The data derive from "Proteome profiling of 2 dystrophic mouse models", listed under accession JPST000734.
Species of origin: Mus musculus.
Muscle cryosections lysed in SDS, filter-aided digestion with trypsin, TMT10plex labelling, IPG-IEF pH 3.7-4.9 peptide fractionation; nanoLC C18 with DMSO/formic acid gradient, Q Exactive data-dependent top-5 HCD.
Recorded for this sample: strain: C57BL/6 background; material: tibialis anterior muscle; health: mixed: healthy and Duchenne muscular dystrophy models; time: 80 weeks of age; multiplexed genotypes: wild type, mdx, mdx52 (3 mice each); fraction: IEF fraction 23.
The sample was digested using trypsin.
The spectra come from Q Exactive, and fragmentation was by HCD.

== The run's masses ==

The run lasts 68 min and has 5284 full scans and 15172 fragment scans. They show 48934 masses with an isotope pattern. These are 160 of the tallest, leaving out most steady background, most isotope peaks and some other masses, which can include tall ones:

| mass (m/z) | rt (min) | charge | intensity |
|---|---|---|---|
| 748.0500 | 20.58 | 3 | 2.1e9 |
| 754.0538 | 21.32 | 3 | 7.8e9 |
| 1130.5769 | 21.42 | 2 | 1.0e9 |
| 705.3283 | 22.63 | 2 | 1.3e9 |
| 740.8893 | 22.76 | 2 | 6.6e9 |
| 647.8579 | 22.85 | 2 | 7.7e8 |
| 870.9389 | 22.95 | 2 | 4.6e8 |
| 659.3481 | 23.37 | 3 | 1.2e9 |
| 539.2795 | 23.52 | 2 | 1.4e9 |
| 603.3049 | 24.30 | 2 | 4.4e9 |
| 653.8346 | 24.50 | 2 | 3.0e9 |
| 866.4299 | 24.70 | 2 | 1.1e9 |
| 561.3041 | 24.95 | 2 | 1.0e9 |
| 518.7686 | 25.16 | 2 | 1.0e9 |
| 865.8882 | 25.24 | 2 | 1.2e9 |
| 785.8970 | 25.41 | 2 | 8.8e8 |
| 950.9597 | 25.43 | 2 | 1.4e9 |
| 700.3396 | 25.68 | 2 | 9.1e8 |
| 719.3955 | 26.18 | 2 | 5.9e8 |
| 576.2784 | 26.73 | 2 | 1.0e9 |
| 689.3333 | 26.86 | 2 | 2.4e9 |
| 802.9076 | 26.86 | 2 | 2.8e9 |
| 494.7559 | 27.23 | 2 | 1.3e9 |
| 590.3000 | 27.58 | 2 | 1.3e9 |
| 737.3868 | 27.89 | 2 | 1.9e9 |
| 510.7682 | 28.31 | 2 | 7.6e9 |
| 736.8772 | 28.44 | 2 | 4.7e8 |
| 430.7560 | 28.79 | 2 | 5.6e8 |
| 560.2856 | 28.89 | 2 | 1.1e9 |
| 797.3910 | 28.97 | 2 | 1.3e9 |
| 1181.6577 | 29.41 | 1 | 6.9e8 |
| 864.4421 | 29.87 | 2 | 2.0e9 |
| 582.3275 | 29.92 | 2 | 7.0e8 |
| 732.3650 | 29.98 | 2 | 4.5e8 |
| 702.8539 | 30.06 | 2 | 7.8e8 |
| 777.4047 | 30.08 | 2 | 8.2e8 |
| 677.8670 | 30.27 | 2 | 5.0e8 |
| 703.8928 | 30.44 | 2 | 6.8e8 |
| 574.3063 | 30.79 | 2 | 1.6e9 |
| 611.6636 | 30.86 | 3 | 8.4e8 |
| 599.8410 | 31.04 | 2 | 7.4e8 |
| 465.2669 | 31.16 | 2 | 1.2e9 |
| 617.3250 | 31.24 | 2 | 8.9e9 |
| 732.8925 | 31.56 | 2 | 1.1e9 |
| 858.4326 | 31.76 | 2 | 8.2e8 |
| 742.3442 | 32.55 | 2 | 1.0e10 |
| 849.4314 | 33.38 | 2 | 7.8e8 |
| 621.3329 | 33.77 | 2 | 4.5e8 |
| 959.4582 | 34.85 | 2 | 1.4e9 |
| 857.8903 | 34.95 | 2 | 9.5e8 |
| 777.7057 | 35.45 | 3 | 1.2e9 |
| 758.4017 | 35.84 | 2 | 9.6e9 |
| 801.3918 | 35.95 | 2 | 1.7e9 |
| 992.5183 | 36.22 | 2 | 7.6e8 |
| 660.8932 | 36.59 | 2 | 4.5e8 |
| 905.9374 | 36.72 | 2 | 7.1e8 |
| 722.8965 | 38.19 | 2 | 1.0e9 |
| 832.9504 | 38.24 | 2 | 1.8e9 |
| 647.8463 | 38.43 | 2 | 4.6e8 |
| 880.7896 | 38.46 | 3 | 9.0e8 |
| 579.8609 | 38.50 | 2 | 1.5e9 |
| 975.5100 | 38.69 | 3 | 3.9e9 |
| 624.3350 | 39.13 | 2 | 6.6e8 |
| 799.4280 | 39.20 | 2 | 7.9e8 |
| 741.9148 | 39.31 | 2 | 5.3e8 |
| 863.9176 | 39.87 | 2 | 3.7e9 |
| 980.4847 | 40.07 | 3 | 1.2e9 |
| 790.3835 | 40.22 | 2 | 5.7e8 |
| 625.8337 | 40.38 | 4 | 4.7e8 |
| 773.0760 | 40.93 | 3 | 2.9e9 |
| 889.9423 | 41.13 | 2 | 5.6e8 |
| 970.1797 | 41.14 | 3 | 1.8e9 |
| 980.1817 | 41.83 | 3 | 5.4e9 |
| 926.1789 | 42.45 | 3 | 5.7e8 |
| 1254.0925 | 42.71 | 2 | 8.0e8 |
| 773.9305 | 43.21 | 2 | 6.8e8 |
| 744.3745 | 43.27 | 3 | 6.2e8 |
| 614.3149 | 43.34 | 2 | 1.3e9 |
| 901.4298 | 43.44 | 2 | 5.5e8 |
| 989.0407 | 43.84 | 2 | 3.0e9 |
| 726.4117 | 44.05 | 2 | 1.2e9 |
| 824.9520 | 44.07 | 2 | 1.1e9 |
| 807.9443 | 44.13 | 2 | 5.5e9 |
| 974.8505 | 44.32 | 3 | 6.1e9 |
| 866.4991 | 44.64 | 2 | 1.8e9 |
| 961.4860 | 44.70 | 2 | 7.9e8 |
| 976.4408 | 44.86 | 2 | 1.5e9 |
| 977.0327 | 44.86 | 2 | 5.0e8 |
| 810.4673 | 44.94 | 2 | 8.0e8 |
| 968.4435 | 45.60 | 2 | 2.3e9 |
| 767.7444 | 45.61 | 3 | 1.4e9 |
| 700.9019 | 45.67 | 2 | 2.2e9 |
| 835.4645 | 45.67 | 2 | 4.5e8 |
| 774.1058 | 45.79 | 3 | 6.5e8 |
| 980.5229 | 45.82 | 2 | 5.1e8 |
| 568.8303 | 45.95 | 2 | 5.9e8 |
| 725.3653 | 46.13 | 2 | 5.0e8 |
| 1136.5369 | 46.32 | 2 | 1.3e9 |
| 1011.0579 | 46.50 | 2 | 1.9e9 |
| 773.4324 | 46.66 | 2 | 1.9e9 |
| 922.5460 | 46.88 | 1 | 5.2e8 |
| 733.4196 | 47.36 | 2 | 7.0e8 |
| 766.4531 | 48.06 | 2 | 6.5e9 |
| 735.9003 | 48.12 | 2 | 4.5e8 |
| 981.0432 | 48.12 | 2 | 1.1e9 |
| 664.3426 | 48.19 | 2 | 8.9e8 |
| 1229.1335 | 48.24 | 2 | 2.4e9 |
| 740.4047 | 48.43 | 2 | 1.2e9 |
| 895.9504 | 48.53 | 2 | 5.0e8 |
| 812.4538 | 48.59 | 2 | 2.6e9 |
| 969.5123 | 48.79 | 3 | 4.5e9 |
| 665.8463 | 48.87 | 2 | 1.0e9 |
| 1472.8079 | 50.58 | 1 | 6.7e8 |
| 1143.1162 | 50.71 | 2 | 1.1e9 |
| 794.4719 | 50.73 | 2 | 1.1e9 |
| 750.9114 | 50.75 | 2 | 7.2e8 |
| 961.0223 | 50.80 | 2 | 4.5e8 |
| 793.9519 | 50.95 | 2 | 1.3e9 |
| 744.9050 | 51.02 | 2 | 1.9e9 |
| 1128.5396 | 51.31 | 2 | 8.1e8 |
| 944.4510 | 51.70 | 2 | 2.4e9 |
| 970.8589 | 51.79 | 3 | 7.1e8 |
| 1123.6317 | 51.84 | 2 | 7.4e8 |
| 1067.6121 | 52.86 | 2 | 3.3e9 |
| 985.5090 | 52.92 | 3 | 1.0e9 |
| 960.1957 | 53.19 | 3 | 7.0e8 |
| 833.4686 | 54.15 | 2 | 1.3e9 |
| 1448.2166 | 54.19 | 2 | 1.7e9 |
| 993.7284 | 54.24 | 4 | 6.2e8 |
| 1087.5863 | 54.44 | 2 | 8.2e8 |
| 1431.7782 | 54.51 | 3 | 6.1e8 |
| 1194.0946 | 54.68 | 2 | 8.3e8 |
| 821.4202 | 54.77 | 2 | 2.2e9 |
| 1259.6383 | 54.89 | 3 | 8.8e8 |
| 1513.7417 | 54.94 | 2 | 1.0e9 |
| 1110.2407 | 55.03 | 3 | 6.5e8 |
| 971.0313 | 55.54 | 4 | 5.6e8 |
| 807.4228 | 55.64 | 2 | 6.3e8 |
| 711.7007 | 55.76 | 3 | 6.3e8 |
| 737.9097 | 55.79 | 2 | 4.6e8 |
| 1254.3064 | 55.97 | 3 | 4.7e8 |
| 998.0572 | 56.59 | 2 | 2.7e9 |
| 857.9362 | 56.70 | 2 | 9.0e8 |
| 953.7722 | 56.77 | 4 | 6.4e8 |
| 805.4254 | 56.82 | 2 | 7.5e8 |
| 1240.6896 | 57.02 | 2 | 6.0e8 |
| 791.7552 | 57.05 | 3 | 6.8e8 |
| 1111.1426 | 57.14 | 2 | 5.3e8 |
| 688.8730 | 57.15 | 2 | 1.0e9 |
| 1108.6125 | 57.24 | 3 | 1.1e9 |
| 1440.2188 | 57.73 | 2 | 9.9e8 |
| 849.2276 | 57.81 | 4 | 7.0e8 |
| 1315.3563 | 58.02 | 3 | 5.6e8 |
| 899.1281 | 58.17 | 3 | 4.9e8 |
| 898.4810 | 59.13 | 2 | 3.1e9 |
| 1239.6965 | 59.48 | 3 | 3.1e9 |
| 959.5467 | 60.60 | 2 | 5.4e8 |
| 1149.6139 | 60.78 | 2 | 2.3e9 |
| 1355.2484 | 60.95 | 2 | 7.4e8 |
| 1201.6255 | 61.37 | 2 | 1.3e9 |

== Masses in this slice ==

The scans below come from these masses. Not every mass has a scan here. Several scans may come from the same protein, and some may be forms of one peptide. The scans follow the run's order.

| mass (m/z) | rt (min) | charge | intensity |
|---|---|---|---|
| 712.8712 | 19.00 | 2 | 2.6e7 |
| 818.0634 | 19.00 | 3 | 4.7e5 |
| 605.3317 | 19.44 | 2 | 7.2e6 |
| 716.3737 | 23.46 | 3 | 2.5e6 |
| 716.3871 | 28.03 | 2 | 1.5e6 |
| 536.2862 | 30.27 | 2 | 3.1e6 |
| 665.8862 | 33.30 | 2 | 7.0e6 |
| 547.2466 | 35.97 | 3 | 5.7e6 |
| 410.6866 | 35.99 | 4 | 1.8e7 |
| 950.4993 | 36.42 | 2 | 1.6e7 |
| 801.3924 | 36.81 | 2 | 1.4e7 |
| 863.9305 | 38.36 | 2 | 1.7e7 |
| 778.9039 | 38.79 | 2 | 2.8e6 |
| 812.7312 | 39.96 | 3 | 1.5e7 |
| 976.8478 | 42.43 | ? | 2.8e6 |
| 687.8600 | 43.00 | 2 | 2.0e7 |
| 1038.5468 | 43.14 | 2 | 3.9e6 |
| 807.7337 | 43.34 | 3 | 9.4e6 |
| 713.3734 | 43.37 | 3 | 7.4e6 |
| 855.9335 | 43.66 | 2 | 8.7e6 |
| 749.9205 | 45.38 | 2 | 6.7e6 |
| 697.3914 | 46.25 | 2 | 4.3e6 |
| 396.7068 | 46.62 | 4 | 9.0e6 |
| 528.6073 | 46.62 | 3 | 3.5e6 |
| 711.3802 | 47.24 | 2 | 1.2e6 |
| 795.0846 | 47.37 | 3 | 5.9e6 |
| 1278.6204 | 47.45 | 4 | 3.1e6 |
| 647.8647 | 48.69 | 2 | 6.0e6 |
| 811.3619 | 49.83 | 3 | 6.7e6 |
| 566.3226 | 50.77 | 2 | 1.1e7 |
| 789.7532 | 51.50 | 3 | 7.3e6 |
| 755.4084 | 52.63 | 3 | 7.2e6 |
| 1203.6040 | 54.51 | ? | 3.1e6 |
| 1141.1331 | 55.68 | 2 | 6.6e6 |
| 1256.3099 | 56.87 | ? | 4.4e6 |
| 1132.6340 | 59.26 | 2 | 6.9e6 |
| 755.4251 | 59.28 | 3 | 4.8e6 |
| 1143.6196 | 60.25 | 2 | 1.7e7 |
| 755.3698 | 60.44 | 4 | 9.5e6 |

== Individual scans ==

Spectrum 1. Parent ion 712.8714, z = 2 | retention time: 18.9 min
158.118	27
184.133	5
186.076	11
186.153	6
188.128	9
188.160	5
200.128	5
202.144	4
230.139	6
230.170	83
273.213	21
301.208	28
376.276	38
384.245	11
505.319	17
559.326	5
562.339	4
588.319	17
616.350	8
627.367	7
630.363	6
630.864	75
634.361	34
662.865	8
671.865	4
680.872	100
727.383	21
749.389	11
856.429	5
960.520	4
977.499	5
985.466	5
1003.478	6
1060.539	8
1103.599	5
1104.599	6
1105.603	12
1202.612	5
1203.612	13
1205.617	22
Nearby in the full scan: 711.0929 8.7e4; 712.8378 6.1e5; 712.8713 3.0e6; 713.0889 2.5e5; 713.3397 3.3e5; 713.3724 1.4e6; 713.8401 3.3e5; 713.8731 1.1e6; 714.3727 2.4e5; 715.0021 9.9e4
Sequence: [TMT6plex]-AM[Oxidation]K[Succinyl]DEEK[TMT6plex]
Assignment confidence: 90%
Alternative assignments: none in contention
Fragment matches:
376.28 y1
505.32 y2
634.36 y3
749.39 y4
977.50 y5
301.21 b1
616.35 y3-H2O
1060.54 y6-CH4SO
384.25 b2-CH4SO
727.38 b4-CH4SO
856.43 b5-CH4SO
985.47 b6-CH4SO
273.21 a1
680.87 prec-CH4SO²⁺
230.17 intact tag

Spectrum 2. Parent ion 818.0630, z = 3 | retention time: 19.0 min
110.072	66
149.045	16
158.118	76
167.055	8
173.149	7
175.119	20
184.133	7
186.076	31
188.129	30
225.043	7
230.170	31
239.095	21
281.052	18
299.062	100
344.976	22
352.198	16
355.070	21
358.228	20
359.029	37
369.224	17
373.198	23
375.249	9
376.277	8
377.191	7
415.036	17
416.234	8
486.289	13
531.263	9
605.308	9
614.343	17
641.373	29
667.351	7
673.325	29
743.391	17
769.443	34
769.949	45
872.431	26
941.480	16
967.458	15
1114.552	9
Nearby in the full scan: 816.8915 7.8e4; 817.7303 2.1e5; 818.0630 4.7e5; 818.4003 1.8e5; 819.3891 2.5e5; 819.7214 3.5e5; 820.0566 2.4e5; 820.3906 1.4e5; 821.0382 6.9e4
Sequence: [TMT6plex]-QQQEELETDHGAGDRSAPPR with an M+2 precursor
Assignment confidence: 80%
Alternative assignments: none in contention
Fragment matches:
175.12 y1
369.22 y3
358.23 b1
486.29 b2
614.34 b3
743.39 b4
872.43 b5
1114.55 b7
352.20 y3-NH3
110.07 Imm-H
230.17 intact tag

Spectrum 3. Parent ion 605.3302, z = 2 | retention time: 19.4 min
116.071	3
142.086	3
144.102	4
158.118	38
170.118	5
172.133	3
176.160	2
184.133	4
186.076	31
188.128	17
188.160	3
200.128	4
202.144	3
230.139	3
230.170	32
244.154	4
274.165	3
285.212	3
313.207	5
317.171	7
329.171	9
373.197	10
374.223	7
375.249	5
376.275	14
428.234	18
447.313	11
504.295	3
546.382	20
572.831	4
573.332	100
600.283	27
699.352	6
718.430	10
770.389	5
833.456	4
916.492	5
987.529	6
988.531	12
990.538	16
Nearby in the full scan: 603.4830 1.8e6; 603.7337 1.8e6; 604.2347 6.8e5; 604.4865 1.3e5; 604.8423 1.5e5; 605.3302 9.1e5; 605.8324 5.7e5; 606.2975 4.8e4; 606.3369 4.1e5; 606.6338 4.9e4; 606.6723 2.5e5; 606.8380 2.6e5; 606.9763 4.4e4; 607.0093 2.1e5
Sequence: [TMT6plex]-M[Oxidation]DGDVAK[TMT6plex]
Assignment confidence: 90%
Alternative assignments: none in contention
Fragment matches:
376.28 y1
447.31 y2
546.38 y3
718.43 y5
833.46 y6
428.23 b2-CH4SO
600.28 b4-CH4SO
699.35 b5-CH4SO
770.39 b6-CH4SO
573.33 prec-CH4SO²⁺
230.17 intact tag

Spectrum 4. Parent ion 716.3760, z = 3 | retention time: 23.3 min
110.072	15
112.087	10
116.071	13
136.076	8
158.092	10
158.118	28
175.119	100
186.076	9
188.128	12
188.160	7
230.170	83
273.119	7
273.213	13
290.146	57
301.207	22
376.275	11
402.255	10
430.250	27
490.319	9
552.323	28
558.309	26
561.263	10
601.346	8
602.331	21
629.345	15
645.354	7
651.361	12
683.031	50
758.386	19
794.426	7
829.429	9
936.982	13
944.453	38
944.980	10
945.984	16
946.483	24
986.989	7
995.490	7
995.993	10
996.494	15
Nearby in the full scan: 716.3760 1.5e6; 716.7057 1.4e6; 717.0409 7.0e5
Sequence: [TMT6plex]-AEQAEADK[TMT6plex]K[Succinyl]QAEDR
Assignment confidence: 80%
Alternative assignments: none in contention
Fragment matches:
175.12 y1
290.15 y2
602.33 y7²⁺
301.21 b1
430.25 b2
558.31 b3
629.35 b4
758.39 b5
829.43 b6
944.45 b7
651.36 b8²⁺
986.99 b13²⁺
158.09 y1-NH3
273.12 y2-NH3
273.21 a1
402.26 a2
112.09 Imm-R-NH3
230.17 intact tag

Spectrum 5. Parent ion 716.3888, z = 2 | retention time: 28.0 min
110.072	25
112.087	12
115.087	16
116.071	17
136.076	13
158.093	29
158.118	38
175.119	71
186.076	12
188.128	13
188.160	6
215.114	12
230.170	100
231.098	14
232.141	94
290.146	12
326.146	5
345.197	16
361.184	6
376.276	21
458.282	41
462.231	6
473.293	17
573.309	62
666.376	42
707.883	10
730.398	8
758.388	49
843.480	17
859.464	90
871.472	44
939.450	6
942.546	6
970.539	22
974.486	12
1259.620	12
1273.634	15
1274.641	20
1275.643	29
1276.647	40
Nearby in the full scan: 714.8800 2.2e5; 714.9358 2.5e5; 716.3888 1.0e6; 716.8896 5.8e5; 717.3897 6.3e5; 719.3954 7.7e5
Sequence: [TMT6plex]-K[Succinyl]DGQLVTEGR
Assignment confidence: 90%
Alternative assignments: none in contention
Fragment matches:
175.12 y1
232.14 y2
361.18 y3
462.23 y4
859.46 y8
974.49 y9
458.28 b1
573.31 b2
758.39 b4
871.47 b5
970.54 b6
158.09 y1-NH3
215.11 y2-NH3
730.40 a4
843.48 a5
942.55 a6
231.10 internal-TE
112.09 Imm-R-NH3
230.17 intact tag

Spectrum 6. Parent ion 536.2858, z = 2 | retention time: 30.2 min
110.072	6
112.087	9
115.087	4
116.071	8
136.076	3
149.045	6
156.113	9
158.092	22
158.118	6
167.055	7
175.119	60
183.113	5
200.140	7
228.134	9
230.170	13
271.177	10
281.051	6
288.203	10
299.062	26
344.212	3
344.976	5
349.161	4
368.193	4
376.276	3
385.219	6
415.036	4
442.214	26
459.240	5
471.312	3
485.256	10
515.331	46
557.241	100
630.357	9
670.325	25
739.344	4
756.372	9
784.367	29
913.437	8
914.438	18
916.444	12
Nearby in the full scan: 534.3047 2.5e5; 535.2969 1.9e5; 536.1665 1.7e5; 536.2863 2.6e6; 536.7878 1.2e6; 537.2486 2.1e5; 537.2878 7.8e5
Sequence: [TMT6plex]-DD[Dehydrated]DLNLR
Assignment confidence: 45%
Alternative assignments: [TMT6plex]-D[Dehydrated]DDLNLR, probability 45%
The site of the modification is ambiguous.
Fragment matches under the best match:
175.12 y1
288.20 y2
515.33 y4
630.36 y5
442.21 b2
557.24 b3
670.33 b4
784.37 b5
158.09 y1-NH3
271.18 y2-NH3
385.22 y3-NH3
756.37 a5
200.14 internal-LN-CO
228.13 internal-LN
112.09 Imm-R-NH3
230.17 intact tag

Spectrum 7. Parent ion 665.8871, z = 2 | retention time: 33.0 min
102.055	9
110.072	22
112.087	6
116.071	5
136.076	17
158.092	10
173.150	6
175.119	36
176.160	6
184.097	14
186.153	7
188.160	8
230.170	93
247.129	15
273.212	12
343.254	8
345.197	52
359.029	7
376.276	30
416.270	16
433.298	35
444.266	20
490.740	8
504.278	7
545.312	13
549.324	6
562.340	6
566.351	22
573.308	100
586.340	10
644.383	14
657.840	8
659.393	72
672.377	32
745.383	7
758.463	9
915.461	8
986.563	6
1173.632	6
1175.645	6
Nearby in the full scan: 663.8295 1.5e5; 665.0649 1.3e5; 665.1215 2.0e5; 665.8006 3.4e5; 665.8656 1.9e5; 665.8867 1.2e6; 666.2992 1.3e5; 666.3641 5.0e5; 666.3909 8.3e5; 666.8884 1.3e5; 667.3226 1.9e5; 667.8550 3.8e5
Sequence: [TMT6plex]-DVEVPEGK[TMT6plex]
Assignment confidence: 99%
Alternative assignments: none in contention
Fragment matches:
376.28 y1
433.30 y2
562.34 y3
659.39 y4
758.46 y5
986.56 y7
345.20 b1
444.27 b2
573.31 b3
672.38 b4
416.27 a2
545.31 a3
644.38 a4
102.06 Imm-E
230.17 intact tag

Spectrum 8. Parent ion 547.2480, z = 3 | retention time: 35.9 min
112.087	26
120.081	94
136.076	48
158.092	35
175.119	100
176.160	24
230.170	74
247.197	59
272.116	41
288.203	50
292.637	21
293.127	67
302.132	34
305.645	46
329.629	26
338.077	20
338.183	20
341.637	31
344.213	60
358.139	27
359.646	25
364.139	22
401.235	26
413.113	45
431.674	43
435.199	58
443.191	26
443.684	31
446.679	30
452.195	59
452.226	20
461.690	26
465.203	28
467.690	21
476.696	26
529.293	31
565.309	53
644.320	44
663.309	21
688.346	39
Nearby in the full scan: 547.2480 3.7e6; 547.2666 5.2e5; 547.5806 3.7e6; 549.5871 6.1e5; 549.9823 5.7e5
Sequence: [TMT6plex]-NTQDFSDINYR with a calcium ion in place of two protons (+37.947 Da) (unlocalised)
Assignment confidence: 90%
Alternative assignments: none in contention
Fragment matches:
175.12 y1
338.18 y2
452.23 y3
565.31 y4
359.65 y5²⁺
476.70 y7²⁺
344.21 b1
688.35 b4
158.09 y1-NH3
435.20 y3-NH3
467.69 y7-H2O²⁺
112.09 Imm-R-NH3
120.08 Imm-F
136.08 Imm-Y
230.17 intact tag

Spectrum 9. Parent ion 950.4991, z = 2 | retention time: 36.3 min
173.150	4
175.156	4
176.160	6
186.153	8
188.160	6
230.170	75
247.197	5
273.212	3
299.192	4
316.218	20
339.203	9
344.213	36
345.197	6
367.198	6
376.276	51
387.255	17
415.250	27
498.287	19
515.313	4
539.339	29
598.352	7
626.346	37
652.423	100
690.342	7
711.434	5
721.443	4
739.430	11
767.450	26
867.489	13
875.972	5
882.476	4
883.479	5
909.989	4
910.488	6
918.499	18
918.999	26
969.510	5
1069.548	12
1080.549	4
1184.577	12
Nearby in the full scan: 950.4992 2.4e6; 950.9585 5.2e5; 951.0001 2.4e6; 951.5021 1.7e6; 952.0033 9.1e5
Sequence: [TMT6plex]-NAM[Oxidation]QIQSDN[Deamidated]LYK[TMT6plex]
Assignment confidence: 99%
Alternative assignments: none in contention
Fragment matches:
376.28 y1
539.34 y2
652.42 y3
767.45 y4
882.48 y5
969.51 y6
344.21 b1
415.25 b2
690.34 b4
1080.55 y7-NH3
498.29 b3-CH4SO
626.35 b4-CH4SO
739.43 b5-CH4SO
867.49 b6-CH4SO
1069.55 b8-CH4SO
1184.58 b9-CH4SO
316.22 a1
387.26 a2
918.50 prec-CH4SO²⁺
230.17 intact tag
919.00 prec-CH4SO²⁺ M+1

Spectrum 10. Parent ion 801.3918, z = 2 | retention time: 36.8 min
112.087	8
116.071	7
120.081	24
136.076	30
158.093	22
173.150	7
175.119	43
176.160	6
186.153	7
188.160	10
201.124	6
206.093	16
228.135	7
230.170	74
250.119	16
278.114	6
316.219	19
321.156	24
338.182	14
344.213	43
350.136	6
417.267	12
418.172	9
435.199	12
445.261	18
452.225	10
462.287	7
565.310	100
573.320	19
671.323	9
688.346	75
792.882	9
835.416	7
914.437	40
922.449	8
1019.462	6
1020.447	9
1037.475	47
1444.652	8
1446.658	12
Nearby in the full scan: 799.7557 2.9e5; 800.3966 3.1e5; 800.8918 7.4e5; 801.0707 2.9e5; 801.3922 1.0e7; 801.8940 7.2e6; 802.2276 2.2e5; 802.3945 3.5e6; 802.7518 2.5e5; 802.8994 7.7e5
Compared with scan 8, this peptide measures about 37.95 Da lighter. Shared peaks include that scan's b1, b4, y1, y2, y3 and y4.
Sequence: [TMT6plex]-NTQDFSDINYR
Assignment confidence: 99%
Alternative assignments: none in contention
Fragment matches:
175.12 y1
338.18 y2
452.23 y3
565.31 y4
914.44 y7
344.21 b1
445.26 b2
573.32 b3
688.35 b4
835.42 b5
922.45 b6
1037.48 b7
158.09 y1-NH3
321.16 y2-NH3
435.20 y3-NH3
671.32 b4-NH3
1019.46 b7-H2O
1020.45 b7-NH3
316.22 a1
417.27 a2
792.88 prec-NH3²⁺
228.14 internal-IN
250.12 internal-NY-CO
278.11 internal-NY
350.14 internal-DFS
112.09 Imm-R-NH3
120.08 Imm-F
136.08 Imm-Y
230.17 intact tag

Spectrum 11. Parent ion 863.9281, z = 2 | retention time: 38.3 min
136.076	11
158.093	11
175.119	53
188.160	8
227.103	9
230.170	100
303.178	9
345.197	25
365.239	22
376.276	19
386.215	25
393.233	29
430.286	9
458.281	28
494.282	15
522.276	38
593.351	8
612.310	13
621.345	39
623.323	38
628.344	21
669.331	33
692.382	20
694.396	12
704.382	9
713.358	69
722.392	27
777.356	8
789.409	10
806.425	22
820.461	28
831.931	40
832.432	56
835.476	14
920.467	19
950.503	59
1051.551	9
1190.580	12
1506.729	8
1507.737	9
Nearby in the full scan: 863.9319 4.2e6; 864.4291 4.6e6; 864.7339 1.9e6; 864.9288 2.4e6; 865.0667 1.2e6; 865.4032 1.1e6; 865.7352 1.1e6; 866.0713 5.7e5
Sequence: [TMT6plex]-YETVLDTPEM[Oxidation]QR
Assignment confidence: 85%
Alternative assignments: [TMT6plex]-YETVLDTP[Oxidation]EMQR, probability 15%
The site of the modification is ambiguous.
Fragment matches under the best match:
175.12 y1
303.18 y2
777.36 y6
393.23 b1
522.28 b2
623.32 b3
722.39 b4
835.48 b5
950.50 b6
1051.55 b7
158.09 y1-NH3
386.22 y3-CH4SO
612.31 y5-CH4SO
713.36 y6-CH4SO
704.38 b4-H2O
365.24 a1
494.28 a2
694.40 a4
831.93 prec-CH4SO²⁺
136.08 Imm-Y
230.17 intact tag
832.43 prec-CH4SO²⁺ M+1

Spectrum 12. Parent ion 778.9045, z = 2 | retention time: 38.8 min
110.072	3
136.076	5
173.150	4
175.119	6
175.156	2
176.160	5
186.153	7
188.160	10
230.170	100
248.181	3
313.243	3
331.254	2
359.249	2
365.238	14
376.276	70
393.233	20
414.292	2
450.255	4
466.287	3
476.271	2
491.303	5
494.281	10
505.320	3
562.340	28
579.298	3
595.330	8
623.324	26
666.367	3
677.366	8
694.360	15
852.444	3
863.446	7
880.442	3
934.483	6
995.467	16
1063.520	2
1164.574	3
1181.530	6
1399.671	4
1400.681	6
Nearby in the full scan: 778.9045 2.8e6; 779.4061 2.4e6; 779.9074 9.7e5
Sequence: [TMT6plex]-YTEAWDADK[TMT6plex]
Assignment confidence: 99%
Alternative assignments: none in contention
Fragment matches:
376.28 y1
491.30 y2
562.34 y3
677.37 y4
863.45 y5
934.48 y6
1063.52 y7
1164.57 y8
393.23 b1
494.28 b2
623.32 b3
694.36 b4
880.44 b5
995.47 b6
1181.53 b8
359.25 y1-NH3
476.27 b2-H2O
365.24 a1
466.29 a2
595.33 a3
666.37 a4
852.44 a5
136.08 Imm-Y
230.17 intact tag

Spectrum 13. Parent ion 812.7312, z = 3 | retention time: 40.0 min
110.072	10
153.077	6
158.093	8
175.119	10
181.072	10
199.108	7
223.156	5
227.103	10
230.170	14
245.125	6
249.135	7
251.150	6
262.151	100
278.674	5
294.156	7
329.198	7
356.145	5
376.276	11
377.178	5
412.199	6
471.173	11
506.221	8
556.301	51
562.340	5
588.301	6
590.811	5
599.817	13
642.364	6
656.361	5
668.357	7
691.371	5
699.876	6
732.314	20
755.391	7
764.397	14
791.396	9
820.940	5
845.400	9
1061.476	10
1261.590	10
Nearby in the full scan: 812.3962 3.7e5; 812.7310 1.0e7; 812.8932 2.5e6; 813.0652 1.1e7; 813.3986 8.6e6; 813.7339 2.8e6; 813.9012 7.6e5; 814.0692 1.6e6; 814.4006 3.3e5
Sequence: [TMT6plex]-M[Oxidation]SREPTLDSISELPEEDSR
Assignment confidence: 90%
Alternative assignments: none in contention
Fragment matches:
175.12 y1
262.15 y2
377.18 y3
506.22 y4
732.31 y6
845.40 y7
1061.48 y9
1261.59 y11
588.30 b8²⁺
158.09 y1-NH3
245.13 y2-NH3
791.40 prec-CH4SO³⁺
199.11 internal-PT
227.10 internal-EP
356.15 internal-PEE
471.17 internal-PEED
230.17 intact tag

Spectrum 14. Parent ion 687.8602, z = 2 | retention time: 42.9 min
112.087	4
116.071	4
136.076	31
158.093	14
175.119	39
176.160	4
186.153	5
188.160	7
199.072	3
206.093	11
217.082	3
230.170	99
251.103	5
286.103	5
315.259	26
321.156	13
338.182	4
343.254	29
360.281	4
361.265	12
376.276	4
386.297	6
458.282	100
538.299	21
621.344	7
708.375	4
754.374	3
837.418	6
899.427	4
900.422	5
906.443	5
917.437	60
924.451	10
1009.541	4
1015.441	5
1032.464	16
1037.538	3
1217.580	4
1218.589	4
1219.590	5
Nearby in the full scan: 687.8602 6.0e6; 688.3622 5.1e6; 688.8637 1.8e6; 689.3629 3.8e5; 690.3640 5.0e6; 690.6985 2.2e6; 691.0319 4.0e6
Sequence: [TMT6plex]-IN[Deamidated]YSESLYR
Assignment confidence: 99%
Alternative assignments: none in contention
Fragment matches:
175.12 y1
338.18 y2
538.30 y4
754.37 y6
917.44 y7
1032.46 y8
343.25 b1
458.28 b2
621.34 b3
708.38 b4
837.42 b5
924.45 b6
1037.54 b7
158.09 y1-NH3
321.16 y2-NH3
899.43 y7-H2O
1015.44 y8-NH3
906.44 b6-H2O
315.26 a1
1009.54 a7
199.07 internal-SE-H2O
217.08 internal-SE
251.10 internal-YS
112.09 Imm-R-NH3
136.08 Imm-Y
230.17 intact tag
900.42 y7-H2O M+1

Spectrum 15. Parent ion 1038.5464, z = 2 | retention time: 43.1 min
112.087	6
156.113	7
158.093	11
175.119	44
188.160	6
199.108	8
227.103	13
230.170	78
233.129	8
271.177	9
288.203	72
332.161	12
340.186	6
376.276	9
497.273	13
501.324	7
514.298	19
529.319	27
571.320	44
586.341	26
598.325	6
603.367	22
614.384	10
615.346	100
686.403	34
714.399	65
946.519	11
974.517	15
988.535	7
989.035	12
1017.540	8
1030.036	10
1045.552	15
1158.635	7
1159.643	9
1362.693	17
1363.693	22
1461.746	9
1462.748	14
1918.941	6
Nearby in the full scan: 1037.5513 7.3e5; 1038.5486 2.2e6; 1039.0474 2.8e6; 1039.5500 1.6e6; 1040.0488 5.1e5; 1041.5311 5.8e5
Sequence: [TMT6plex]-AK[Succinyl]GQPYAITSDTPELR
Assignment confidence: 90%
Alternative assignments: none in contention
Fragment matches:
175.12 y1
288.20 y2
514.30 y4
615.35 y5
1362.69 y12
529.32 b2
586.34 b3
714.40 b4
974.52 b6
1045.55 b7
1158.64 b8
1461.75 b11
158.09 y1-NH3
271.18 y2-NH3
497.27 y4-NH3
598.33 y5-NH3
501.32 a2
686.40 a4
946.52 a6
1030.04 prec-NH3²⁺
199.11 internal-TP
227.10 internal-PE
332.16 internal-PYA
340.19 internal-PEL
112.09 Imm-R-NH3
230.17 intact tag
1159.64 b8 M+1
1363.69 y12 M+1
1462.75 b11 M+1

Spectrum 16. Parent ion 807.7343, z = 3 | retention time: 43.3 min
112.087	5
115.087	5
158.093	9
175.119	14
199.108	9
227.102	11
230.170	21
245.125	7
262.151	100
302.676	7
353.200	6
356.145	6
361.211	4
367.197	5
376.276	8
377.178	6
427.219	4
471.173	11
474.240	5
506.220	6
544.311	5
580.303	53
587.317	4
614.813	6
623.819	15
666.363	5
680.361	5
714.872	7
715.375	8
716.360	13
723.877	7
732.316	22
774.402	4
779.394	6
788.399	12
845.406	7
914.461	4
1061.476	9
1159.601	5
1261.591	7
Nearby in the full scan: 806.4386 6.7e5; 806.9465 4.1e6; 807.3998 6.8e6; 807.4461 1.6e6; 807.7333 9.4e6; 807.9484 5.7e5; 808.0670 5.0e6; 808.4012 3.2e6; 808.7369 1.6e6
Sequence: [TMT6plex]-MSREPTLDSISELPEEDSR with an M+1 precursor
Assignment confidence: 99%
Alternative assignments: none in contention
Fragment matches:
175.12 y1
262.15 y2
377.18 y3
506.22 y4
732.32 y6
845.41 y7
1061.48 y9
1261.59 y11
361.21 b1
302.68 b3²⁺
367.20 b4²⁺
1159.60 b8
580.30 b8²⁺
623.82 b9²⁺
680.36 b10²⁺
723.88 b11²⁺
788.40 b12²⁺
158.09 y1-NH3
245.13 y2-NH3
587.32 b3-NH3
715.38 b4-H2O
716.36 b4-NH3
914.46 b6-NH3
614.81 b9-H2O²⁺
714.87 b11-H2O²⁺
779.39 b12-H2O²⁺
199.11 internal-PT
227.10 internal-EP
356.15 internal-PEE
427.22 internal-PTLD
471.17 internal-PEED
112.09 Imm-R-NH3
230.17 intact tag

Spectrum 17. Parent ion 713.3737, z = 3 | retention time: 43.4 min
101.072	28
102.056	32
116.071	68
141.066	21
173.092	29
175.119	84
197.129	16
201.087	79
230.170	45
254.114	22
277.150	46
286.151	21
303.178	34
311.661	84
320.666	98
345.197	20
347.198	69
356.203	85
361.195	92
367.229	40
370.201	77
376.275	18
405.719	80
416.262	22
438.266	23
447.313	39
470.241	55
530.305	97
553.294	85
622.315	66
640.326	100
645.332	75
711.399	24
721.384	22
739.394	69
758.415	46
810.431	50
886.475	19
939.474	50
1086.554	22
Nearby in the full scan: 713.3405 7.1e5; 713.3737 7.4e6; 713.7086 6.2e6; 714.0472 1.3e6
Sequence: none found

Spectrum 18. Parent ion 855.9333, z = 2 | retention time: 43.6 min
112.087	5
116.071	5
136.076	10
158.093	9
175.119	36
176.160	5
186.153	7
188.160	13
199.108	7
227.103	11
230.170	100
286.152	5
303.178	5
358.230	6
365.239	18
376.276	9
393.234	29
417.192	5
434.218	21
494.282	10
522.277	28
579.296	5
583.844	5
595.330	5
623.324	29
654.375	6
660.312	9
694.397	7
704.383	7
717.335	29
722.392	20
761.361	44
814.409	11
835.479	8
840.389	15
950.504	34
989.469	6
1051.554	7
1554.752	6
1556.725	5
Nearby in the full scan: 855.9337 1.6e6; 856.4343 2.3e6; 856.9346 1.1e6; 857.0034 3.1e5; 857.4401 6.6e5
Against scan 11, this peptide measures about 15.99 Da lighter. Recurring here: that scan's b2, b3, b4, b5, b6, b7, y1 and y2. Moved by the same mass: scan 11's y6 to 761.36.
Sequence: [TMT6plex]-YETVLDTPEMQR
Assignment confidence: 99%
Alternative assignments: none in contention
Fragment matches:
175.12 y1
303.18 y2
434.22 y3
660.31 y5
761.36 y6
989.47 y8
393.23 b1
522.28 b2
623.32 b3
722.39 b4
835.48 b5
950.50 b6
1051.55 b7
158.09 y1-NH3
286.15 y2-NH3
417.19 y3-NH3
704.38 b4-H2O
365.24 a1
494.28 a2
595.33 a3
694.40 a4
199.11 internal-TP
227.10 internal-PE
112.09 Imm-R-NH3
136.08 Imm-Y
230.17 intact tag

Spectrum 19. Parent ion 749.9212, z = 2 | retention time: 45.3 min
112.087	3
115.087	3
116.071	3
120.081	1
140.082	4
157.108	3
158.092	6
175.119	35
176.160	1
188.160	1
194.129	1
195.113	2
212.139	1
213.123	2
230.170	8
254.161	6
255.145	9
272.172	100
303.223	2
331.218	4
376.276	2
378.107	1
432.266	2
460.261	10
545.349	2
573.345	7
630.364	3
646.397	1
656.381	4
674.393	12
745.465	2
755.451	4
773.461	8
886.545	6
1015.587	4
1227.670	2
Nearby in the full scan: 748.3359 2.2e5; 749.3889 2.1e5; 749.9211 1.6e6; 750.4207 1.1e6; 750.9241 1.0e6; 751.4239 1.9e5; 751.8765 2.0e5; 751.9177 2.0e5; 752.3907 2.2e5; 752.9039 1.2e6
Sequence: [TMT6plex]-TELTVLEPDPR
Assignment confidence: 99%
Alternative assignments: none in contention
Fragment matches:
175.12 y1
272.17 y2
331.22 b1
460.26 b2
573.35 b3
674.39 b4
773.46 b5
886.55 b6
1015.59 b7
1227.67 b9
157.11 y1-H2O
158.09 y1-NH3
254.16 y2-H2O
255.15 y2-NH3
656.38 b4-H2O
755.45 b5-H2O
303.22 a1
432.27 a2
545.35 a3
646.40 a4
745.47 a5
112.09 Imm-R-NH3
230.17 intact tag

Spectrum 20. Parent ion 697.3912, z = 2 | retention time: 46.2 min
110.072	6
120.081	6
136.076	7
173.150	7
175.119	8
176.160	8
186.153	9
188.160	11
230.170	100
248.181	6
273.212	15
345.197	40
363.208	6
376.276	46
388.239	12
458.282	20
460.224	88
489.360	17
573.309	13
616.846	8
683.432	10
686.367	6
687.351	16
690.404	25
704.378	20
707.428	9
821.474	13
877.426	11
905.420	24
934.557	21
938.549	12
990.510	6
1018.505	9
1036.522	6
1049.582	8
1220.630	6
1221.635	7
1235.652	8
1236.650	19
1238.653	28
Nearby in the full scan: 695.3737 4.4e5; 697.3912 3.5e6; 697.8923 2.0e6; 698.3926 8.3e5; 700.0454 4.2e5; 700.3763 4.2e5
Sequence: [TMT6plex]-DDLNW[Dioxidation]LK[TMT6plex]
Assignment confidence: 90%
Alternative assignments: none in contention
Fragment matches:
376.28 y1
489.36 y2
707.43 y3
821.47 y4
934.56 y5
1049.58 y6
345.20 b1
460.22 b2
573.31 b3
687.35 b4
905.42 b5
1018.51 b6
690.40 y3-NH3
877.43 a5
990.51 a6
230.17 intact tag

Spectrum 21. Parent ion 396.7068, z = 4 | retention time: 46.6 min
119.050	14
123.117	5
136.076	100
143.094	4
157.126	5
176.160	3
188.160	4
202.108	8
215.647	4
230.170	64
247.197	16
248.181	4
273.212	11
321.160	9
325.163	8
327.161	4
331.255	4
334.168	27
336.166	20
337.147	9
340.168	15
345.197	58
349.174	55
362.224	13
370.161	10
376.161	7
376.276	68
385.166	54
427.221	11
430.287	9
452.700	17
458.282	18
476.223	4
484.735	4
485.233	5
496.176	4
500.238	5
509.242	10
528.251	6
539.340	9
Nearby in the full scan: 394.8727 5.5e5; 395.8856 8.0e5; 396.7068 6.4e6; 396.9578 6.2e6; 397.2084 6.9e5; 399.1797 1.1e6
Sequence: [TMT6plex]-DIASDYLYK[TMT6plex] plus a calcium ion in place of two protons (+37.947 Da), site not determined
Assignment confidence: 90%
Alternative assignments: none in contention
Fragment matches:
376.28 y1
539.34 y2
484.74 y5²⁺
528.25 y6²⁺
345.20 b1
458.28 b2
476.22 y5-NH3²⁺
430.29 a2
136.08 Imm-Y
230.17 intact tag
485.23 y5²⁺ M+1

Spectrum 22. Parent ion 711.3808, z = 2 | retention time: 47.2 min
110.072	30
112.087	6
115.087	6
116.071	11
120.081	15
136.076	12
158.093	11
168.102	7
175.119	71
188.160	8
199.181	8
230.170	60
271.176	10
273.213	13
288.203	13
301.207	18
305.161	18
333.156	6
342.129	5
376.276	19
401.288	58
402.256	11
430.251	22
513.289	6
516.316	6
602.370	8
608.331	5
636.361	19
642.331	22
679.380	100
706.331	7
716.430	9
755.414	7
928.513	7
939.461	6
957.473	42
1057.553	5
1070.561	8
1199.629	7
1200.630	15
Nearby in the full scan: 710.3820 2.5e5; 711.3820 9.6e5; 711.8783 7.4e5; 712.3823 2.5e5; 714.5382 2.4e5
Sequence: [TMT6plex]-AEM[Oxidation]ELSDLIR
Assignment confidence: 99%
Alternative assignments: none in contention
Fragment matches:
175.12 y1
288.20 y2
401.29 y3
516.32 y4
716.43 y6
301.21 b1
430.25 b2
706.33 b4
158.09 y1-NH3
271.18 y2-NH3
928.51 y8-CH4SO
1057.55 y9-CH4SO
513.29 b3-CH4SO
642.33 b4-CH4SO
755.41 b5-CH4SO
957.47 b7-CH4SO
1070.56 b8-CH4SO
273.21 a1
402.26 a2
679.38 prec-CH4SO²⁺
112.09 Imm-R-NH3
230.17 intact tag

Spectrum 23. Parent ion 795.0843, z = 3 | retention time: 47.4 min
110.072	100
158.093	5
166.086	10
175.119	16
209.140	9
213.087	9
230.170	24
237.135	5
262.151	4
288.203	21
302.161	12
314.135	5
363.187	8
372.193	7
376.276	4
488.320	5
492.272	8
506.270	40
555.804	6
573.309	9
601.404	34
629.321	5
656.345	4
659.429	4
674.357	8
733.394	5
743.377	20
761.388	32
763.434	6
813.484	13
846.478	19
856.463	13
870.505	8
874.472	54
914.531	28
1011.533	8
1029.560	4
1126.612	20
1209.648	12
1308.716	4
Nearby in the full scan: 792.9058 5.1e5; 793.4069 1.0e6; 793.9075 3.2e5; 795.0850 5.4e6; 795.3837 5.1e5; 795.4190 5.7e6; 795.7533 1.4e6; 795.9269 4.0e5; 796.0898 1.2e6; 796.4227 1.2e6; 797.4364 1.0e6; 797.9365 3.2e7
Sequence: [TMT6plex]-DK[Succinyl]TSIHVM[Oxidation]PDTPDILLSR
Assignment confidence: 90%
Alternative assignments: none in contention
Fragment matches:
175.12 y1
262.15 y2
488.32 y4
601.40 y5
813.48 y7
914.53 y8
1029.56 y9
1126.61 y10
573.31 b2
674.36 b3
761.39 b4
874.47 b5
1011.53 b6
506.27 b6²⁺
555.80 b7²⁺
629.32 b8²⁺
158.09 y1-NH3
1209.65 y11-CH4SO
1308.72 y12-CH4SO
656.35 b3-H2O
743.38 b4-H2O
372.19 b4-H2O²⁺
856.46 b5-H2O
733.39 a4
846.48 a5
209.14 internal-HV-CO
213.09 internal-PD
237.14 internal-HV
314.14 internal-PDT
110.07 Imm-H
230.17 intact tag

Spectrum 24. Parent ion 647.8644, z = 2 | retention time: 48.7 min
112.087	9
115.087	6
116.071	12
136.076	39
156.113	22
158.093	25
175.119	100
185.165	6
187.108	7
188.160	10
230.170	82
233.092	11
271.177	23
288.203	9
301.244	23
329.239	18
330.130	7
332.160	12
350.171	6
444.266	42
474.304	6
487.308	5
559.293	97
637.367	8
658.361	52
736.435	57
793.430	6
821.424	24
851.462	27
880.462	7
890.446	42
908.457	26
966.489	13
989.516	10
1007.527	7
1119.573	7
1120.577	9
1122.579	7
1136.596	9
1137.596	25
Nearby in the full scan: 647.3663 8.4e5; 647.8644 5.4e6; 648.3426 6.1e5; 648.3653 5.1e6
Sequence: [TMT6plex]-VDDVYSVLR
Assignment confidence: 99%
Alternative assignments: none in contention
Fragment matches:
175.12 y1
288.20 y2
474.30 y4
637.37 y5
736.44 y6
851.46 y7
966.49 y8
329.24 b1
444.27 b2
559.29 b3
658.36 b4
821.42 b5
908.46 b6
1007.53 b7
158.09 y1-NH3
271.18 y2-NH3
890.45 b6-H2O
989.52 b7-H2O
301.24 a1
793.43 a5
880.46 a6
187.11 internal-SV
330.13 internal-DDV
332.16 internal-VYS-H2O
350.17 internal-VYS
112.09 Imm-R-NH3
136.08 Imm-Y
230.17 intact tag

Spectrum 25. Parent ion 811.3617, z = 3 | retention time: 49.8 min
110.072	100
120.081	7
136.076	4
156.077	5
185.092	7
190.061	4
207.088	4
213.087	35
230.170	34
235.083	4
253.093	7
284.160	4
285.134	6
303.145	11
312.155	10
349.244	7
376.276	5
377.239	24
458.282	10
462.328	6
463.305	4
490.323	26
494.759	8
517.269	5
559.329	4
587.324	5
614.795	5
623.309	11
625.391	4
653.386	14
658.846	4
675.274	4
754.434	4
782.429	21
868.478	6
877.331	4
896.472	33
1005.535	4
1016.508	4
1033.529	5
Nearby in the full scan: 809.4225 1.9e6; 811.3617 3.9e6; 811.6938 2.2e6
Sequence: [TMT6plex]-FIYENHPDVFSDSSM[Oxidation]DHF
Assignment confidence: 90%
Alternative assignments: none in contention
Fragment matches:
303.15 y2
377.24 b1
490.32 b2
653.39 b3
782.43 b4
896.47 b5
1033.53 b6
517.27 b6²⁺
623.31 b8²⁺
285.13 y2-H2O
675.27 y6-CH4SO
877.33 y8-CH4SO
1016.51 b6-NH3
614.80 b8-NH3²⁺
349.24 a1
462.33 a2
625.39 a3
754.43 a4
868.48 a5
1005.54 a6
185.09 internal-PD-CO
213.09 internal-PD
253.09 internal-DH
312.16 internal-PDV
110.07 Imm-H
120.08 Imm-F
136.08 Imm-Y
230.17 intact tag

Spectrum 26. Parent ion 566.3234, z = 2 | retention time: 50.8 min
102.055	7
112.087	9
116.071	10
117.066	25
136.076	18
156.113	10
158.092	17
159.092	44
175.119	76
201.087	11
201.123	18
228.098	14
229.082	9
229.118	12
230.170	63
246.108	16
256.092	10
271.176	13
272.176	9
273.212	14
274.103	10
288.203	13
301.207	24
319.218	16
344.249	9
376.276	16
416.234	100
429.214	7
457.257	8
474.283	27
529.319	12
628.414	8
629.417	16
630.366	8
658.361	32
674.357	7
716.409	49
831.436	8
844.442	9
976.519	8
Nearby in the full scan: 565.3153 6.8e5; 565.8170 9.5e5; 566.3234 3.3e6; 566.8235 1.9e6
Sequence: [TMT6plex]-ADLEWLR
Assignment confidence: 99%
Alternative assignments: none in contention
Fragment matches:
175.12 y1
288.20 y2
474.28 y3
716.41 y5
831.44 y6
301.21 b1
416.23 b2
529.32 b3
658.36 b4
844.44 b5
158.09 y1-NH3
271.18 y2-NH3
457.26 y3-NH3
273.21 a1
630.37 a4
201.12 internal-DL-CO
229.12 internal-DL
429.21 internal-LEW
102.06 Imm-E
112.09 Imm-R-NH3
159.09 Imm-W
230.17 intact tag

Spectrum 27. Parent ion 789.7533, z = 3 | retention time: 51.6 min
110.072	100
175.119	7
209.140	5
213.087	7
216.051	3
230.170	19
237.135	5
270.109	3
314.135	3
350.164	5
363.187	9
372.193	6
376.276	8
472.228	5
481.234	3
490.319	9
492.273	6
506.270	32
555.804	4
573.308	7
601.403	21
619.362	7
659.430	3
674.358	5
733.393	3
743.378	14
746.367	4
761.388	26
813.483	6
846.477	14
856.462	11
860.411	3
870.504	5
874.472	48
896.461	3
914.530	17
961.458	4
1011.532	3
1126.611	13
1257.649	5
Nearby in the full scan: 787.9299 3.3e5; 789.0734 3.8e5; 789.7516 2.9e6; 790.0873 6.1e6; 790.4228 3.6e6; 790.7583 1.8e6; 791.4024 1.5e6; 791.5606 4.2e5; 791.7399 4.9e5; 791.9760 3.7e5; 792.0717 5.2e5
Compared with scan 23, the neutral mass is about 15.99 Da lighter. Shared peaks include scan 23's b6, b6²⁺, b7²⁺, y1, y5, y7, y8 and y10.
Sequence: [TMT6plex]-DK[Succinyl]TSIHVMPDTPDILLSR
Assignment confidence: 90%
Alternative assignments: none in contention
Fragment matches:
175.12 y1
601.40 y5
813.48 y7
914.53 y8
1126.61 y10
1257.65 y11
573.31 b2
674.36 b3
761.39 b4
874.47 b5
1011.53 b6
506.27 b6²⁺
555.80 b7²⁺
743.38 b4-H2O
372.19 b4-H2O²⁺
856.46 b5-H2O
733.39 a4
846.48 a5
209.14 internal-HV-CO
213.09 internal-PD
237.14 internal-HV
314.14 internal-PDT
110.07 Imm-H
230.17 intact tag

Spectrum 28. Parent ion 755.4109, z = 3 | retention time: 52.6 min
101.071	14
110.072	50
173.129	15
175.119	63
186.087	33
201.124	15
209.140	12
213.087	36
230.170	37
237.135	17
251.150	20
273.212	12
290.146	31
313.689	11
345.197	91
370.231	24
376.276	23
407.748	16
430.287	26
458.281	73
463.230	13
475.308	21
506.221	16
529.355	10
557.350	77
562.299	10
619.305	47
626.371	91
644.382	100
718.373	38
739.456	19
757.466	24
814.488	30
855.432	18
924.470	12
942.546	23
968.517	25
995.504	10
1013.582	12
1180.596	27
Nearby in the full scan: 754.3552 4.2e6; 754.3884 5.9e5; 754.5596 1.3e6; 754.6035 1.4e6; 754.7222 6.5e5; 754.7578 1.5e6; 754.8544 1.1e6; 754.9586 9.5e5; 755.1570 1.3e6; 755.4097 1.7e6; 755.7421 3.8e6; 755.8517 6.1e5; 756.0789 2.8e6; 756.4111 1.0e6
Sequence: [TMT6plex]-DLVSLGQAAPDLHVLSEDR
Assignment confidence: 99%
Alternative assignments: none in contention
Fragment matches:
175.12 y1
290.15 y2
506.22 y4
619.31 y5
718.37 y6
855.43 y7
968.52 y8
1180.60 y10
345.20 b1
458.28 b2
557.35 b3
644.38 b4
757.47 b5
814.49 b6
942.55 b7
1013.58 b8
626.37 b4-H2O
739.46 b5-H2O
430.29 a2
529.36 a3
173.13 internal-SL-CO
186.09 internal-GQ
201.12 internal-SL
209.14 internal-HV-CO
213.09 internal-PD
237.14 internal-HV
251.15 internal-LH
463.23 internal-PDLH
562.30 internal-PDLHV
101.07 Imm-Q
110.07 Imm-H
230.17 intact tag

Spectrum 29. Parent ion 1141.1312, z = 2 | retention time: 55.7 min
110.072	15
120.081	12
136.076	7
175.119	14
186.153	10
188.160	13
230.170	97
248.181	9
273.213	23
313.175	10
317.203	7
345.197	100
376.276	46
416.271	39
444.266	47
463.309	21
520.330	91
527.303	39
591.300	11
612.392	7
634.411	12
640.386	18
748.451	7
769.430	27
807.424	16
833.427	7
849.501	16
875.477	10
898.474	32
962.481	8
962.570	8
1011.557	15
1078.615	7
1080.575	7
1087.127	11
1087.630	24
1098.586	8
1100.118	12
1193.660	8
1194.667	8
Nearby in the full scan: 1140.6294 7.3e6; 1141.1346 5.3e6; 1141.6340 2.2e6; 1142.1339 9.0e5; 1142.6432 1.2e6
Sequence: [TMT6plex]-DVM[Oxidation]LEELSLLTN[Deamidated]RGSK[TMT6plex] with an M+1 precursor
Assignment confidence: 85%
Alternative assignments: none in contention
Fragment matches:
376.28 y1
463.31 y2
520.33 y3
345.20 b1
444.27 b2
591.30 b3
833.43 b5
875.48 y6-NH3
527.30 b3-CH4SO
640.39 b4-CH4SO
769.43 b5-CH4SO
898.47 b6-CH4SO
1011.56 b7-CH4SO
1098.59 b8-CH4SO
317.20 a1
416.27 a2
230.17 intact tag

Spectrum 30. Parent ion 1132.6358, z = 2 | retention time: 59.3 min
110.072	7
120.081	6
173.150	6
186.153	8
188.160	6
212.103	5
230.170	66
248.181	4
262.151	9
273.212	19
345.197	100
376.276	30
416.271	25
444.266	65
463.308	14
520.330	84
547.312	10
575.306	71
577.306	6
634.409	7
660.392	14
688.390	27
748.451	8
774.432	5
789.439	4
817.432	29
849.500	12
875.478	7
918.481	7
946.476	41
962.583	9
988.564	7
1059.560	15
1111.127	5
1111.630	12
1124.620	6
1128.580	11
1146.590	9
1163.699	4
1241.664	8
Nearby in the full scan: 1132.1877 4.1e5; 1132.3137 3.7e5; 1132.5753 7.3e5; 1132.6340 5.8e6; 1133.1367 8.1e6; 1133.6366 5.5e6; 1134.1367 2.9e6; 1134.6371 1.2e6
Sequence: [TMT6plex]-DVMLEELSLLTNR[Deamidated]GSK[TMT6plex]
Assignment confidence: 99%
Alternative assignments: none in contention
Fragment matches:
376.28 y1
463.31 y2
520.33 y3
345.20 b1
444.27 b2
575.31 b3
688.39 b4
817.43 b5
946.48 b6
1059.56 b7
1146.59 b8
660.39 y4-NH3
774.43 y5-NH3
875.48 y6-NH3
988.56 y7-NH3
1128.58 b8-H2O
1241.66 b9-H2O
416.27 a2
547.31 a3
789.44 a5
918.48 a6
230.17 intact tag

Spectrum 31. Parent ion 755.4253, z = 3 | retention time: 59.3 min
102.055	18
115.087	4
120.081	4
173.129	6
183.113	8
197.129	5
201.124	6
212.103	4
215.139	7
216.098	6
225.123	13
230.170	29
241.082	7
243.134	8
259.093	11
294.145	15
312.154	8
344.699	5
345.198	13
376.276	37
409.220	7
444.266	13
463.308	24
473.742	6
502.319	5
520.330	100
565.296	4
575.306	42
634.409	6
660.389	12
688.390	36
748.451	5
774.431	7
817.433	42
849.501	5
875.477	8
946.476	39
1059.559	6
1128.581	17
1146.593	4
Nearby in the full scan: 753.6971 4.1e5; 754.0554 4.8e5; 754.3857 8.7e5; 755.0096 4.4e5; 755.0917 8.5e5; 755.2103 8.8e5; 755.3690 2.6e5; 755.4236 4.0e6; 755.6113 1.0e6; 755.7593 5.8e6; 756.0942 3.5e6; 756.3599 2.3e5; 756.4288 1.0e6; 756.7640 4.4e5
Same neutral mass as scan 30, at another charge and at about the same time. Shared peaks include that scan's b4, b5, b6, b7, b8, y1, y2 and y3.
Sequence: [TMT6plex]-DVMLEELSLLTNR[Deamidated]GSK[TMT6plex]
Assignment confidence: 90%
Alternative assignments: none in contention
Fragment matches:
376.28 y1
463.31 y2
520.33 y3
345.20 b1
444.27 b2
575.31 b3
688.39 b4
817.43 b5
946.48 b6
1059.56 b7
1146.59 b8
502.32 y3-H2O
660.39 y4-NH3
774.43 y5-NH3
875.48 y6-NH3
1128.58 b8-H2O
173.13 internal-LS-CO
183.11 internal-LS-H2O
197.13 internal-LT-H2O
201.12 internal-LS
215.14 internal-LT
216.10 internal-TN
225.12 internal-LE-H2O
241.08 internal-EE-H2O
243.13 internal-LE
259.09 internal-EE
102.06 Imm-E
230.17 intact tag

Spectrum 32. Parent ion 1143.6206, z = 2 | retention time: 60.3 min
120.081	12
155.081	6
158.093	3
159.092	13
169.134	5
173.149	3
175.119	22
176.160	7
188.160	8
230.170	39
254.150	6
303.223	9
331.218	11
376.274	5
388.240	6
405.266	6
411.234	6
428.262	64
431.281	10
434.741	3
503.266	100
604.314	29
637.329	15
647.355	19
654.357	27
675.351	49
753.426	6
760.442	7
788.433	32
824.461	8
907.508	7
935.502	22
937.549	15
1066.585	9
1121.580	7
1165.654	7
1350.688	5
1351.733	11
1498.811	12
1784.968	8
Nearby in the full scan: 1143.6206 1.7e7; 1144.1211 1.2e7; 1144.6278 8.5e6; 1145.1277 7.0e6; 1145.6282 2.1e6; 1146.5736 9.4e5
Sequence: [TMT6plex]-TGDTAIFWVELAVPEGPVR
Assignment confidence: 99%
Alternative assignments: none in contention
Fragment matches:
175.12 y1
428.26 y4
654.36 y6
753.43 y7
824.46 y8
937.55 y9
1066.59 y10
1165.65 y11
1351.73 y12
1498.81 y13
331.22 b1
388.24 b2
503.27 b3
604.31 b4
675.35 b5
788.43 b6
935.50 b7
1121.58 b8
158.09 y1-NH3
411.23 y4-NH3
637.33 y6-NH3
303.22 a1
647.36 a5
760.44 a6
907.51 a7
155.08 internal-GP
254.15 internal-GPV
120.08 Imm-F
159.09 Imm-W
230.17 intact tag

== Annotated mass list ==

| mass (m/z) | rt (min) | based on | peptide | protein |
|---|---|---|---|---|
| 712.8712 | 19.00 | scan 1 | [TMT6plex]-AM[Oxidation]K[Succinyl]DEEK[TMT6plex] | Tpm2 (or a close relative) |
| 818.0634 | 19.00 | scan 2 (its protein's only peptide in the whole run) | [TMT6plex]-QQQEELETDHGAGDRSAPPR with an M+2 precursor (uncertain) | Bysl, if the peptide is right (rests on one peptide) |
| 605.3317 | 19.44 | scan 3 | [TMT6plex]-M[Oxidation]DGDVAK[TMT6plex] | Neb |
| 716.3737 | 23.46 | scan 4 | [TMT6plex]-AEQAEADK[TMT6plex]K[Succinyl]QAEDR (uncertain) | Tpm2, if the peptide is right |
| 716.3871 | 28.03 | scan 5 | [TMT6plex]-K[Succinyl]DGQLVTEGR | Obscn |
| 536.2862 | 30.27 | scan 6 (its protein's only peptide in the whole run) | [TMT6plex]-DD[Dehydrated]DLNLR (site uncertain) | Col6a2 (rests on one peptide) |
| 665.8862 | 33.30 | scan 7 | [TMT6plex]-DVEVPEGK[TMT6plex] | Obscn |
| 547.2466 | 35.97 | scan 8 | [TMT6plex]-NTQDFSDINYR + a calcium ion in place of two protons (+37.947 Da) (site open) | Neb |
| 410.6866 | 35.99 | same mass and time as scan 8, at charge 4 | [TMT6plex]-NTQDFSDINYR with a calcium ion in place of two protons (+37.947 Da); the site is not settled | Neb |
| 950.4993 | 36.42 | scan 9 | [TMT6plex]-NAM[Oxidation]QIQSDN[Deamidated]LYK[TMT6plex] | Neb |
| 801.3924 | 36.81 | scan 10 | [TMT6plex]-NTQDFSDINYR | Neb |
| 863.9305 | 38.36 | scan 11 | [TMT6plex]-YETVLDTPEM[Oxidation]QR (site uncertain) | Neb |
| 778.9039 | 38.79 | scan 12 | [TMT6plex]-YTEAWDADK[TMT6plex] | Neb |
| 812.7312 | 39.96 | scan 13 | [TMT6plex]-M[Oxidation]SREPTLDSISELPEEDSR | Obscn |
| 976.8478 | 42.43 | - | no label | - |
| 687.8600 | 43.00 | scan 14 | [TMT6plex]-IN[Deamidated]YSESLYR | Neb |
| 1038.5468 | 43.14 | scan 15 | [TMT6plex]-AK[Succinyl]GQPYAITSDTPELR | Neb |
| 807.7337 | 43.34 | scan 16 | [TMT6plex]-MSREPTLDSISELPEEDSR with an M+1 precursor | Obscn |
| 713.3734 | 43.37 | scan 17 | no label | - |
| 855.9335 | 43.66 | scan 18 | [TMT6plex]-YETVLDTPEMQR | Neb |
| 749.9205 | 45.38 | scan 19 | [TMT6plex]-TELTVLEPDPR | Hmcn2 |
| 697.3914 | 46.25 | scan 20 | [TMT6plex]-DDLNW[Dioxidation]LK[TMT6plex] | Neb |
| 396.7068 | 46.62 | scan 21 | [TMT6plex]-DIASDYLYK[TMT6plex] and a calcium ion in place of two protons (+37.947 Da), position not fixed by the fragments | Neb |
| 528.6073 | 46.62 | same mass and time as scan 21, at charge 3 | [TMT6plex]-DIASDYLYK[TMT6plex] and a calcium ion in place of two protons (+37.947 Da), position not fixed by the fragments | Neb |
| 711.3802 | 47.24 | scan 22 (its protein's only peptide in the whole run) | [TMT6plex]-AEM[Oxidation]ELSDLIR | Pkd2 (rests on one peptide) |
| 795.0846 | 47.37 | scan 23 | [TMT6plex]-DK[Succinyl]TSIHVM[Oxidation]PDTPDILLSR | Neb |
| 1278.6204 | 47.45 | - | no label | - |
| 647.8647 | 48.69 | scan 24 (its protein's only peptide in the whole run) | [TMT6plex]-VDDVYSVLR | Ctdsp1 (rests on one peptide) |
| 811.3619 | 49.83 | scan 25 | [TMT6plex]-FIYENHPDVFSDSSM[Oxidation]DHF | Myoz1 |
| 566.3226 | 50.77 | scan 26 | [TMT6plex]-ADLEWLR | Neb |
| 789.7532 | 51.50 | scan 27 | [TMT6plex]-DK[Succinyl]TSIHVMPDTPDILLSR | Neb |
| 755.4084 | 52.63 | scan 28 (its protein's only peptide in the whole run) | [TMT6plex]-DLVSLGQAAPDLHVLSEDR | Fbxo32 (rests on one peptide) |
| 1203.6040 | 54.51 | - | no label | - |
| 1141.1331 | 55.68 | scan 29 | [TMT6plex]-DVM[Oxidation]LEELSLLTN[Deamidated]RGSK[TMT6plex] with an M+1 precursor | Myoz1 |
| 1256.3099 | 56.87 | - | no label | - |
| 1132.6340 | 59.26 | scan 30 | [TMT6plex]-DVMLEELSLLTNR[Deamidated]GSK[TMT6plex] | Myoz1 |
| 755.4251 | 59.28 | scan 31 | [TMT6plex]-DVMLEELSLLTNR[Deamidated]GSK[TMT6plex] | Myoz1 |
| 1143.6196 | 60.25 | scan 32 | [TMT6plex]-TGDTAIFWVELAVPEGPVR | Obscn |
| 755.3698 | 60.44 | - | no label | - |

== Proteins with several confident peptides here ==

- Scans 3, 8, 9, 10, 11, 12, 14, 15, 18, 20, 21, 23, 26 and 27: 11 peptides of Nebulin (Neb, A0A571BF58). These scans cover residues 103-118, 134-140, 1665-1676, 1751-1768, 3475-3483, 3867-3873, 3933-3941, 4483-4491, 5325-5331, 6854-6865 and 7316-7326 of its 7523 residues.
- Scans 5, 7, 13, 16 and 32: 4 peptides of Obscurin (Obscn, A2AAJ9). These scans cover residues 271-280, 432-450, 3625-3632 and 5698-5716 of its 8886 residues.
- Scans 25, 29, 30 and 31: 2 peptides of Myozenin-1 (Myoz1, Q9JK37). These scans cover residues 43-58 and 70-87 of its 296 residues.